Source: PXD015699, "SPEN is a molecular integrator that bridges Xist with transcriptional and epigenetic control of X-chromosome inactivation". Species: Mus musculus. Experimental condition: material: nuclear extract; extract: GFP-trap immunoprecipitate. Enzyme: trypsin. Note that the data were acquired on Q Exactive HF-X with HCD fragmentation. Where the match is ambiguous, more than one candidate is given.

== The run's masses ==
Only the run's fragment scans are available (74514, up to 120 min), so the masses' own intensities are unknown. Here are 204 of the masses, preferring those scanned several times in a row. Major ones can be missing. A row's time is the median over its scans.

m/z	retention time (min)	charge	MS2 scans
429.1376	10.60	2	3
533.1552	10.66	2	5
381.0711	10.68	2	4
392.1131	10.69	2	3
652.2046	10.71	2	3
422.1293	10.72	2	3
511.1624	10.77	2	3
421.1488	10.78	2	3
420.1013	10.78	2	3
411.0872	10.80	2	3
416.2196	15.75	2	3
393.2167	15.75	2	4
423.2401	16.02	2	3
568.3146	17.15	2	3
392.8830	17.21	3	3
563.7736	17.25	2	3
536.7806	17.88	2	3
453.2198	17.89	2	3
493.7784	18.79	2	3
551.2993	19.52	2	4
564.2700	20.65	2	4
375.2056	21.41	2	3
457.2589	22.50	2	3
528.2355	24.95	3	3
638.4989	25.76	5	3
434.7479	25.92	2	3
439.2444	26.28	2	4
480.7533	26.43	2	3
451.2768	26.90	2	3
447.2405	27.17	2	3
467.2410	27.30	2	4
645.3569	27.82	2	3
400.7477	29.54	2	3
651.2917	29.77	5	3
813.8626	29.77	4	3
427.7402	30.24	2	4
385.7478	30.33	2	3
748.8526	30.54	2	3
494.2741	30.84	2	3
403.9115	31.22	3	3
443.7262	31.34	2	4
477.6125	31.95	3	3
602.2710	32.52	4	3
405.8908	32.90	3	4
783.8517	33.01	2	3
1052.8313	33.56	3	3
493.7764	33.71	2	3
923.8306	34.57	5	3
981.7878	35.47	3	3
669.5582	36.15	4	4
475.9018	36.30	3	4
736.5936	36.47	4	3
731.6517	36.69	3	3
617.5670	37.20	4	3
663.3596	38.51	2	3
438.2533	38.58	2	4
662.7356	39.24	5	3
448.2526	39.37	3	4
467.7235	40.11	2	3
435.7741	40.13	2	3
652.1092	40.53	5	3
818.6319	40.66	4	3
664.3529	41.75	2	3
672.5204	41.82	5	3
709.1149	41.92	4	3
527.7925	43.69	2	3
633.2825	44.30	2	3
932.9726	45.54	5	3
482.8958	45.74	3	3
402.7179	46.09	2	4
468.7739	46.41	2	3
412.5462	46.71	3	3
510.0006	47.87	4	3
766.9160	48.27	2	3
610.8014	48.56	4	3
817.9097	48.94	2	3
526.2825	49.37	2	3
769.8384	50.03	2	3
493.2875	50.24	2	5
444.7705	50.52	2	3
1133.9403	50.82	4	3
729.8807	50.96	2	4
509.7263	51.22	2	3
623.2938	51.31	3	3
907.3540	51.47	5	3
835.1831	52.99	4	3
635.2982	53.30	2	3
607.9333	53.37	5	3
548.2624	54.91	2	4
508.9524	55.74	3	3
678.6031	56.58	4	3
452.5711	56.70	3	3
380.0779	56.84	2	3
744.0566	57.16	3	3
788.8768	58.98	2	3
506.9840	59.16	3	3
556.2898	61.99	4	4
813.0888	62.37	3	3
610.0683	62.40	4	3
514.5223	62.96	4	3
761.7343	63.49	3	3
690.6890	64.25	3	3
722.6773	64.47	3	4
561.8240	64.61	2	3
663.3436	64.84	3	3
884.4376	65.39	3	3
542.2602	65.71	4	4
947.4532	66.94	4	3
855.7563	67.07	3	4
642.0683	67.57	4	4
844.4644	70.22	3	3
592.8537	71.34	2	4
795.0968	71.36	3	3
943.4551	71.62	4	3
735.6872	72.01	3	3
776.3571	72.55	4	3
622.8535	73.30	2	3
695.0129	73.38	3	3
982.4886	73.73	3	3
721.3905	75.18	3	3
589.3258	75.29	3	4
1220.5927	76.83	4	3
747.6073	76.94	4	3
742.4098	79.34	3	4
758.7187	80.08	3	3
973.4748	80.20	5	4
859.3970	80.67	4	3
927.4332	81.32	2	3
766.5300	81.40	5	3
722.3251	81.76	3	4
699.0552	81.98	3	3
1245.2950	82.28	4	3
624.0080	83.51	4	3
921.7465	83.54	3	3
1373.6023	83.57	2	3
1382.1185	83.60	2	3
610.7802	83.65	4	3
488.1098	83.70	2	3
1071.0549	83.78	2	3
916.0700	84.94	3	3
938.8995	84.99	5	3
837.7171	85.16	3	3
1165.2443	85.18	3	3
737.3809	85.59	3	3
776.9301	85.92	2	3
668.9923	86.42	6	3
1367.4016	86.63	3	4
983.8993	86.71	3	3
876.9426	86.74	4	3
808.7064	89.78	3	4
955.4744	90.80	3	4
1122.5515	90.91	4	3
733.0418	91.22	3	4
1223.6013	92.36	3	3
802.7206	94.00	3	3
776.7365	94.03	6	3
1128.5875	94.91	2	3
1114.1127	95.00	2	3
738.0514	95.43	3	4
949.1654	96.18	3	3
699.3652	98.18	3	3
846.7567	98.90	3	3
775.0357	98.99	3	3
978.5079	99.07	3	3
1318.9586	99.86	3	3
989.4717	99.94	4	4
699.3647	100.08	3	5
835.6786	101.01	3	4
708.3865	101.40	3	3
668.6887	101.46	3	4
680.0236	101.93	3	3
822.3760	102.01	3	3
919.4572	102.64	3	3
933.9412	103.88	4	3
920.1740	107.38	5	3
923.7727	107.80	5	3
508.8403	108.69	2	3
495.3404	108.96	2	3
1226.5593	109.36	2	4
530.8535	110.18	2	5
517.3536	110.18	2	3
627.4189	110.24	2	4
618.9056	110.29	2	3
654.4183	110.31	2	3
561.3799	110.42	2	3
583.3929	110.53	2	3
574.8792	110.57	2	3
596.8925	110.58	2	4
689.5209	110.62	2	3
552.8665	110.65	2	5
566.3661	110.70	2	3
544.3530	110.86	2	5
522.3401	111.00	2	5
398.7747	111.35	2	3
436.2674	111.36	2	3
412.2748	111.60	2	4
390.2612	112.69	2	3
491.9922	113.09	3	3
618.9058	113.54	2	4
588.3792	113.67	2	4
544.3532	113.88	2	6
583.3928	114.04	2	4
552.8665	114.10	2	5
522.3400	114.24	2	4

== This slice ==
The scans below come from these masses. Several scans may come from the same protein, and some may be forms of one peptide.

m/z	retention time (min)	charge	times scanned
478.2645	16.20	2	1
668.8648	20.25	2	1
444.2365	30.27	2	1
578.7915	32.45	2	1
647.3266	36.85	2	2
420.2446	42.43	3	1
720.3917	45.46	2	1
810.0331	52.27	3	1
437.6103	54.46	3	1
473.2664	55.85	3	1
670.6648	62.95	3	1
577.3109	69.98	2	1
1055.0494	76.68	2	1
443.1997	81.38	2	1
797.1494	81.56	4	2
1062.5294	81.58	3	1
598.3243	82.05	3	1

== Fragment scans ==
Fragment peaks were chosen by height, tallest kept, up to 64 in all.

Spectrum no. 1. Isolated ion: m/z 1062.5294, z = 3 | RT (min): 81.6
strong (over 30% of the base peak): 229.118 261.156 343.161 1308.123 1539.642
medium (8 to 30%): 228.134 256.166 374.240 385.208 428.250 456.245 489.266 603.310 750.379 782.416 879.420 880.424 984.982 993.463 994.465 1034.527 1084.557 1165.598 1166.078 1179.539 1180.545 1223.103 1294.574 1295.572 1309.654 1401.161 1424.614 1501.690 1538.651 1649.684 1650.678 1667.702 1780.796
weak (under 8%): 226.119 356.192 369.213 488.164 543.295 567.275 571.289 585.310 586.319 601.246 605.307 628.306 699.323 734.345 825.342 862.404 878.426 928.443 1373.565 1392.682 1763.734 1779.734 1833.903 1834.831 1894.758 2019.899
Match: AIAEWGLDYVVLTSVDRDDVADGGAEHIAK
Estimated confidence: 90%
Protein: Lipoyl synthase, mitochondrial (Lias, Q99M04)
Peak annotations: 256.17 is b3; 385.21 is b4; 543.30 is a5; 571.29 is b5; 628.31 is b6; 782.42 is y8; 879.42 is y9-H2O; 880.42 is y9-NH3; 928.44 is y18++; 984.98 is y19++; 1034.53 is y20++; 1165.60 is y22++; 1223.10 is y23++; 1392.68 is y26-NH3++

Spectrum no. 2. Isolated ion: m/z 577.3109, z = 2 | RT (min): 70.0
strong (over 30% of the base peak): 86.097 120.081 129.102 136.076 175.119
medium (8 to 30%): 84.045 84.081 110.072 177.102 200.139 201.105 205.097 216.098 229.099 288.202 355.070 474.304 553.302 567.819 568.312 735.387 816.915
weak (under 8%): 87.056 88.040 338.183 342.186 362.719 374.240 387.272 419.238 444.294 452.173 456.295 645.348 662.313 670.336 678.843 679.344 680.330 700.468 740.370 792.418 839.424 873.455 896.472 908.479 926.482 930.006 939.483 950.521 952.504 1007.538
Match: not identified

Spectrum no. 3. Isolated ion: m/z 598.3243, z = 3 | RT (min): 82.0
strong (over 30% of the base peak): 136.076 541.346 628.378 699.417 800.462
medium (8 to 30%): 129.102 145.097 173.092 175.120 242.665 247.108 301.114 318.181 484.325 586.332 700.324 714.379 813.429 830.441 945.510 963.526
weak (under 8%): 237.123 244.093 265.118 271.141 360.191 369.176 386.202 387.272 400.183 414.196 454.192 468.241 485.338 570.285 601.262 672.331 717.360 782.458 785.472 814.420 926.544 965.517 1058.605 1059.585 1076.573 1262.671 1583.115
Match: VGNELGFLYTASGPLVR
Estimated confidence: 99%
Protein: Lipoyl synthase, mitochondrial (Lias, Q99M04)
Peak annotations: 129.10 is a2; 136.08 is immonium Y; 145.10 is TA-CO internal; 173.09 is TA internal; 175.12 is y1; 237.12 is YT-CO internal; 242.67 is y4++; 244.09 is NE internal; 247.11 is YT-H2O internal; 265.12 is YT internal; 271.14 is b3; 301.11 is GNE internal; 318.18 is LGF internal; 387.27 is y3; 400.18 is b4; 414.20 is GNEL internal; 484.33 is y4; 541.35 is y5; 570.29 is b6; 628.38 is y6; 699.42 is y7; 700.32 is b7-NH3; 717.36 is b7; 782.46 is y8-H2O; 800.46 is y8; 830.44 is b8; 945.51 is y9-H2O; 963.53 is y9; 1058.61 is y10-H2O; 1059.59 is y10-NH3

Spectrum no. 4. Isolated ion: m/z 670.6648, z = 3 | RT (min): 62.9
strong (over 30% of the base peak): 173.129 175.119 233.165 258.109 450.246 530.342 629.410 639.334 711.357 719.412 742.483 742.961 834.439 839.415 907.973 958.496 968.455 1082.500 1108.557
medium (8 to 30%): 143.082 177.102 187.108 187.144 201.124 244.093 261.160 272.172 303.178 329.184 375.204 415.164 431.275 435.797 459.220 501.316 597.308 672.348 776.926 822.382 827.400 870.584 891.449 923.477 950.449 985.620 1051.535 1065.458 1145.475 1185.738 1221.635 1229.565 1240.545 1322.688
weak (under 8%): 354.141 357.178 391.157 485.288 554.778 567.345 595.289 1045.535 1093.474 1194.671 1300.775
Match: AADVDCLTLGQYMQPTKR
Estimated confidence: 99%
Protein: Lipoyl synthase, mitochondrial (Lias, Q99M04)
Peak annotations: 143.08 is b2; 175.12 is y1; 258.11 is b3; 329.18 is a4; 357.18 is b4; 501.32 is y4; 554.78 is y9++; 827.40 is y14++; 923.48 is y7; 1051.54 is y8; 1108.56 is y9; 1221.64 is y10; 1322.69 is y11

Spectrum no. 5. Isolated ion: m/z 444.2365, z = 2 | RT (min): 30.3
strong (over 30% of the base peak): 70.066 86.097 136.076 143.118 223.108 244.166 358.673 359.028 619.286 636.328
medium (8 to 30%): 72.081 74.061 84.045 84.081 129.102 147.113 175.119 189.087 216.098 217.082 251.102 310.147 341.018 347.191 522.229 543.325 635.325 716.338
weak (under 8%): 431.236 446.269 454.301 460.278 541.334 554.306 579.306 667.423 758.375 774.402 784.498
Match: TNMSPIPK
Estimated confidence: 98%
Protein: Transcriptional repressor NF-X1 (Nfx1, B1AY10)
Peak annotations: 70.07 is immonium P; 74.06 is a1; 84.08 is immonium K-NH3; 86.10 is immonium L/I; 129.10 is y1-H2O; 147.11 is y1; 216.10 is b2; 244.17 is y2; 454.30 is y4; 541.33 is y5

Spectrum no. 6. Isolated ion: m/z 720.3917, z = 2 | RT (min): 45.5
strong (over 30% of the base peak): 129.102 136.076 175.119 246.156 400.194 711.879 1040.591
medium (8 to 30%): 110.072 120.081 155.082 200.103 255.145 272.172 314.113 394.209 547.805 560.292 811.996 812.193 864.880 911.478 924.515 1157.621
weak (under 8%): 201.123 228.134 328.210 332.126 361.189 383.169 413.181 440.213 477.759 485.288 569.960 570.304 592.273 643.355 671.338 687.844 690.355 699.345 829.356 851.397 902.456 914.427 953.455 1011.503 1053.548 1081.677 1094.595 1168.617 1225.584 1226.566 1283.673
Match: RQDPQVLSPFPR
Estimated confidence: 90%
Protein: Transcriptional repressor NF-X1 (Nfx1, B1AY10)
Peak annotations: 120.08 is immonium F; 175.12 is y1; 255.15 is y2-NH3; 272.17 is y2; 383.17 is b3-NH3; 400.19 is b3; 440.21 is DPQV internal; 711.88 is precursor-NH3++; 1040.59 is y9; 1168.62 is b10; 1283.67 is y11

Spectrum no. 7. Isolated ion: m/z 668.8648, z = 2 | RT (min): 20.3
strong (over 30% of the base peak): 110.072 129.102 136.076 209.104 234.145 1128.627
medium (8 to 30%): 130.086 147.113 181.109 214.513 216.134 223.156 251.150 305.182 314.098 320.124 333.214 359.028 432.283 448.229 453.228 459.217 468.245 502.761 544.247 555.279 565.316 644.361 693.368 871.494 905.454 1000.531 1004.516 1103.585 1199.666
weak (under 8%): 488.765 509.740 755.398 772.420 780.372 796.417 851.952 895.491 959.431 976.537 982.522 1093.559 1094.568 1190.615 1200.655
Match: HAKEVQPDVVSK
Estimated confidence: 99%
Protein: Lipoyl synthase, mitochondrial (Lias, Q99M04)
Peak annotations: 110.07 is immonium H; 129.10 is y1-H2O; 130.09 is y1-NH3; 147.11 is y1; 181.11 is a2; 209.10 is b2; 216.13 is y2-H2O; 234.15 is y2; 333.21 is y3; 432.28 is y4; 448.23 is b4-H2O; 453.23 is b8++; 502.76 is b9++; 644.36 is y6; 693.37 is b6; 755.40 is y7-NH3; 772.42 is y7; 871.49 is y8; 905.45 is b8; 982.52 is y9-H2O; 1000.53 is y9; 1004.52 is b9; 1103.59 is b10; 1128.63 is y10; 1190.62 is b11; 1199.67 is y11

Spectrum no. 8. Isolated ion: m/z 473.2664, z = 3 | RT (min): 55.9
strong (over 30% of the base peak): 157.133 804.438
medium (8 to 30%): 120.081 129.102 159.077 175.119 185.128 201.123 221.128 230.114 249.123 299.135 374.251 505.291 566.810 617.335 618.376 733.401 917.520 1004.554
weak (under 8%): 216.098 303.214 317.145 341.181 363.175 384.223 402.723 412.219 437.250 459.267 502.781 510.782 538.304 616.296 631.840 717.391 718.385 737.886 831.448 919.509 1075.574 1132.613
Match: AITGASLADIMAKR
Estimated confidence: 99%
Protein: Large ribosomal subunit protein eL24 (Rpl24, Q8BP67)
Peak annotations: 157.13 is a2; 159.08 is TG internal; 175.12 is y1; 185.13 is b2; 201.12 is SL internal; 216.10 is GAS internal; 230.11 is TGA internal; 303.21 is y2; 317.15 is TGAS internal; 374.25 is y3; 402.72 is y7++; 459.27 is y8++; 502.78 is y9++; 505.29 is y4; 538.30 is y10++; 566.81 is y11++; 617.34 is y12++; 618.38 is y5; 733.40 is y6; 804.44 is y7; 917.52 is y8; 1004.55 is y9; 1132.61 is y11

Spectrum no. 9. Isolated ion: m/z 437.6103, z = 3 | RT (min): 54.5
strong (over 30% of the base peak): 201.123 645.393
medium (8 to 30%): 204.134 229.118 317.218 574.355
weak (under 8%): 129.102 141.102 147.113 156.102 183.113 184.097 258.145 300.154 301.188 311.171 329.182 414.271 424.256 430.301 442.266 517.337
Match: KAPNKALASILGK
Estimated confidence: 90%
Protein: SHC-transforming protein 2 (Shc2, Q8BMC3)
Peak annotations: 129.10 is y1-H2O; 147.11 is y1; 183.11 is b2-NH3; 204.13 is y2; 317.22 is y3; 430.30 is y4; 517.34 is y5

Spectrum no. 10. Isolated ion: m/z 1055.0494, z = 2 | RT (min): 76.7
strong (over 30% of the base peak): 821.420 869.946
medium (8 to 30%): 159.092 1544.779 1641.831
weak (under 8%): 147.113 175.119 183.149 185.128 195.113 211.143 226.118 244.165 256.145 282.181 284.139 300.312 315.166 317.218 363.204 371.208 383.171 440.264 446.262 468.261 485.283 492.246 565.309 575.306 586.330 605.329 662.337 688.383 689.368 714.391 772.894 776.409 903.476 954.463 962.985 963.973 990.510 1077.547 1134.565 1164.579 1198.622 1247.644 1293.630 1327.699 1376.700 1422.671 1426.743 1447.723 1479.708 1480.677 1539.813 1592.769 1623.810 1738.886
Match: IAWPPPAELGSSGSALEEGIK
Estimated confidence: 75%
Peak annotations: 147.11 is y1; 159.09 is immonium W; 185.13 is b2; 195.11 is PP internal; 256.15 is WP-CO internal; 284.14 is WP internal; 317.22 is y3; 363.20 is PPPA internal; 371.21 is b3; 440.26 is a4; 446.26 is y4; 468.26 is b4; 492.25 is PPPAE internal; 565.31 is b5; 575.31 is y5; 605.33 is PPPAEL internal; 688.38 is y6; 772.89 is y16++; 821.42 is y17++; 869.95 is y18++; 903.48 is y9; 962.99 is y19++; 990.51 is y10; 1077.55 is y11; 1134.57 is y12; 1247.64 is y13; 1376.70 is y14; 1447.72 is y15; 1544.78 is y16; 1623.81 is y17-H2O; 1641.83 is y17; 1738.89 is y18

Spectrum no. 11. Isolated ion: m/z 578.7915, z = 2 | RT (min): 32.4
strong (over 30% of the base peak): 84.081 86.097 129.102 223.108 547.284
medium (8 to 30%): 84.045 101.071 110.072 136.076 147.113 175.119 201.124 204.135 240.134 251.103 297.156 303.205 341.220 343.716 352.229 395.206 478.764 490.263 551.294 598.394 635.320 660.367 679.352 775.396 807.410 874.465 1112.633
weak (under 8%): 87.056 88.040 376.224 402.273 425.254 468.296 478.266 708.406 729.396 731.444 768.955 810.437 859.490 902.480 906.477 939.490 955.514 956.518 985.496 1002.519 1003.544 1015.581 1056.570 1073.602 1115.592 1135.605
Match: SYVQQGVYGR
Estimated confidence: 99%
Protein: Zinc finger MIZ domain-containing protein 2 (Zmiz2, Q8CIE2)
Peak annotations: 84.05 is immonium Q-NH3; 101.07 is immonium Q; 136.08 is immonium Y; 175.12 is y1; 223.11 is a2; 251.10 is b2; 395.21 is y3; 551.29 is y5; 679.35 is y6; 807.41 is y7; 906.48 is y8
Looks chimeric with: KTKPYIQVDIGGGQTK [z=3] - 147.11 is y1; 490.26 is y5; 547.28 is y6; 660.37 is y7; 731.44 is b6; 775.40 is y8; 874.47 is y9; 1002.52 is y10; 1073.60 is b9

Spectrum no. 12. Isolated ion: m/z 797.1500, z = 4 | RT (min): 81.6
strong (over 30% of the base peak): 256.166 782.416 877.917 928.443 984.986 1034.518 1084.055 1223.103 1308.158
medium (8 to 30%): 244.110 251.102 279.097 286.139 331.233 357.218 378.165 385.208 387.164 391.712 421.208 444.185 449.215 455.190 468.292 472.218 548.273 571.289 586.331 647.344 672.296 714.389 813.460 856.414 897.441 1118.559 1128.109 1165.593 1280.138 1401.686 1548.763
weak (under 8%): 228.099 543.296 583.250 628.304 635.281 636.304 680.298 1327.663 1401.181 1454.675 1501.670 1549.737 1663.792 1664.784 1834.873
The same neutral mass as scan 1, at another charge and at about the same time. Shared peaks include scan 1's b5, b6, y8, y18++, y19++, y20++, y22++ and y23++.
Match: AIAEWGLDYVVLTSVDRDDVADGGAEHIAK
Estimated confidence: 99%
Protein: Lipoyl synthase, mitochondrial (Lias, Q99M04)
Peak annotations: 244.11 is WG internal; 251.10 is DY-CO internal; 256.17 is b3; 279.10 is DY internal; 286.14 is GLD internal; 331.23 is y3; 378.17 is DYV internal; 385.21 is b4; 387.16 is AEW internal; 391.71 is y8++; 444.19 is AEWG internal; 468.29 is y4; 472.22 is WGLD internal; 543.30 is a5; 571.29 is b5; 628.30 is b6; 782.42 is y8; 856.41 is b8; 877.92 is y17++; 897.44 is y9; 928.44 is y18++; 984.99 is y19++; 1034.52 is y20++; 1084.06 is y21++; 1118.56 is b10; 1165.59 is y22++; 1223.10 is y23++; 1308.16 is y25++; 1401.18 is y26++; 1401.69 is y26++ M+1; 1548.76 is y29-H2O++

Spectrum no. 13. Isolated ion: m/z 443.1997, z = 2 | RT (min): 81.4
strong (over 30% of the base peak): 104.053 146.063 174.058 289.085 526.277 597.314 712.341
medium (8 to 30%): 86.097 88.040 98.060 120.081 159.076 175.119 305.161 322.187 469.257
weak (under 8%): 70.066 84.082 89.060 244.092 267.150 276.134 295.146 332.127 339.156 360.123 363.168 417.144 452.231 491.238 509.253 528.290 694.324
Match: [+42.0106]-MDAGFFR
Estimated confidence: 99%
Protein: Serine/arginine repetitive matrix protein 1 (Srrm1, Q52KI8)
Peak annotations: 88.04 is immonium D; 104.05 is immonium M; 120.08 is immonium F; 146.06 is a1; 174.06 is b1; 175.12 is y1; 244.09 is DAG internal; 267.15 is FF-CO internal; 276.13 is AGF internal; 289.09 is b2; 295.15 is FF internal; 305.16 is y2-NH3; 322.19 is y2; 332.13 is a3; 360.12 is b3; 417.14 is b4; 452.23 is y3-NH3; 469.26 is y3; 509.25 is y4-NH3; 526.28 is y4; 597.31 is y5; 694.32 is y6-H2O; 712.34 is y6

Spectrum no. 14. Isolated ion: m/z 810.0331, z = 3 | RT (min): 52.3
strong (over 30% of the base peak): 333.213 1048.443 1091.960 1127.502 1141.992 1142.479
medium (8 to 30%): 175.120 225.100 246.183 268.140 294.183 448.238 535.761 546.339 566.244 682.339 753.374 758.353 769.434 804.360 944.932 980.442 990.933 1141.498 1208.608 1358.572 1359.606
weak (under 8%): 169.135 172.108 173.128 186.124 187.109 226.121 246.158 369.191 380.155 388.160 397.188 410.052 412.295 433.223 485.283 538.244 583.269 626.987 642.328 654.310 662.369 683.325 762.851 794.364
Match: none found

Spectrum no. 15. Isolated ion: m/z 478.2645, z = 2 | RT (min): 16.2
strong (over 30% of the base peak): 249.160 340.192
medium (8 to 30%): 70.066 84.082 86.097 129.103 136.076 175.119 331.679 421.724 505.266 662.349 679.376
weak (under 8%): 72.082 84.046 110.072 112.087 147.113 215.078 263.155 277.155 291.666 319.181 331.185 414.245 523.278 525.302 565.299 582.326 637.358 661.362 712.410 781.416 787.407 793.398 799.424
Match: IYPGHGRR
Estimated confidence: 85%
Protein: Large ribosomal subunit protein eL24 (Rpl24, Q8BP67)
Peak annotations: 70.07 is immonium P; 86.10 is immonium L/I; 110.07 is immonium H; 112.09 is immonium R-NH3; 136.08 is immonium Y; 175.12 is y1; 249.16 is a2; 263.16 is y4++; 277.16 is b2; 291.67 is y5++; 331.68 is y6-NH3++; 340.19 is y6++; 421.72 is y7++; 505.27 is PGHGR internal; 525.30 is y4; 565.30 is y5-NH3; 582.33 is y5; 662.35 is y6-NH3; 679.38 is y6; 781.42 is b7

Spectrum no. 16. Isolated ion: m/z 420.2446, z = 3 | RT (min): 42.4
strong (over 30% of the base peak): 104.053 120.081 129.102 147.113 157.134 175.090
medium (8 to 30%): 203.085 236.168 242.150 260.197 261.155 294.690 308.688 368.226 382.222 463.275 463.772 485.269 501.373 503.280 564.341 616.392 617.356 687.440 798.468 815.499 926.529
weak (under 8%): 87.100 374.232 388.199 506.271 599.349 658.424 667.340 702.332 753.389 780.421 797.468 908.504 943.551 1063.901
Match: MAIQQADKLLK
Estimated confidence: 99%
Protein: N-alpha-acetyltransferase 25, NatB auxiliary subunit (Naa25, Q8BWZ3)
Peak annotations: 104.05 is immonium M; 129.10 is y1-H2O; 147.11 is y1; 175.09 is a2; 203.09 is b2; 242.15 is IQ internal; 260.20 is y2; 463.28 is y8-H2O++; 463.77 is y8-NH3++; 501.37 is y4; 564.34 is y10++; 616.39 is y5; 687.44 is y6; 798.47 is y7-NH3; 815.50 is y7; 926.53 is y8-NH3; 943.55 is y8

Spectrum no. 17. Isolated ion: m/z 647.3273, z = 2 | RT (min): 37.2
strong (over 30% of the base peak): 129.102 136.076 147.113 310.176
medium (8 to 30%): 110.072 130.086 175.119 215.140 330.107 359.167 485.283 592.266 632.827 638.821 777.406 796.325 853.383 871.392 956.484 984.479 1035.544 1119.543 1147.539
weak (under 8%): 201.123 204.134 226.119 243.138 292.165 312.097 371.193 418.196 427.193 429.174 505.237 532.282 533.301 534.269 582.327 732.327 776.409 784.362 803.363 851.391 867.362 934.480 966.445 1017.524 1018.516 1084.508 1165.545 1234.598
Match: RFTEYSSLYK
Estimated confidence: 99%
Protein: Zinc finger protein 143 (Znf143, O70230) (or a close relative)
Peak annotations: 129.10 is y1-H2O; 130.09 is y1-NH3; 136.08 is immonium Y; 147.11 is y1; 201.12 is SL internal; 292.17 is y2-H2O; 310.18 is y2; 427.19 is b7-H2O++; 534.27 is b4; 784.36 is b6; 853.38 is b7-H2O; 871.39 is b7; 956.48 is a8; 984.48 is b8; 1119.54 is y9-H2O; 1147.54 is b9

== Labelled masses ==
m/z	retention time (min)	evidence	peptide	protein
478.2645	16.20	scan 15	IYPGHGRR	Rpl24
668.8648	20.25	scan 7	HAKEVQPDVVSK	Lias
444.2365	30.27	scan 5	TNMSPIPK	Nfx1
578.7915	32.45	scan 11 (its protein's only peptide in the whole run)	SYVQQGVYGR	Zmiz2 (rests on one peptide)
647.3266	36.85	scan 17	RFTEYSSLYK	Znf143 (or a close relative)
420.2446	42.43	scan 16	MAIQQADKLLK	Naa25
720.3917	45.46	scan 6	RQDPQVLSPFPR	Nfx1
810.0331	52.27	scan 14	unknown	-
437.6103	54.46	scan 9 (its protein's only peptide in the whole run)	KAPNKALASILGK	Shc2 (rests on one peptide)
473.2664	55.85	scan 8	AITGASLADIMAKR	Rpl24
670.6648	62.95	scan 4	AADVDCLTLGQYMQPTKR	Lias
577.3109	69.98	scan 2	unknown	-
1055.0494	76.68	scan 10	IAWPPPAELGSSGSALEEGIK (uncertain)	-
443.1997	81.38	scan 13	[+42.0106]-MDAGFFR	Srrm1
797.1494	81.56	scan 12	AIAEWGLDYVVLTSVDRDDVADGGAEHIAK	Lias
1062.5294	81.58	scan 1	AIAEWGLDYVVLTSVDRDDVADGGAEHIAK	Lias
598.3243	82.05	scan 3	VGNELGFLYTASGPLVR	Lias

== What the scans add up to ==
- Scans 1, 3, 4, 7 and 12: 4 peptides of Lipoyl synthase, mitochondrial (Lias, Q99M04). These scans cover residues 165-194, 263-274, 297-314 and 333-349 of its 373 residues.
- Scans 5 and 6: 2 peptides of Transcriptional repressor NF-X1 (Nfx1, B1AY10). These scans cover residues 270-277 and 313-324 of its 1114 residues.
- Scans 8 and 15: 2 peptides of Large ribosomal subunit protein eL24 (Rpl24, Q8BP67). These scans cover residues 13-20 and 81-94 of its 157 residues.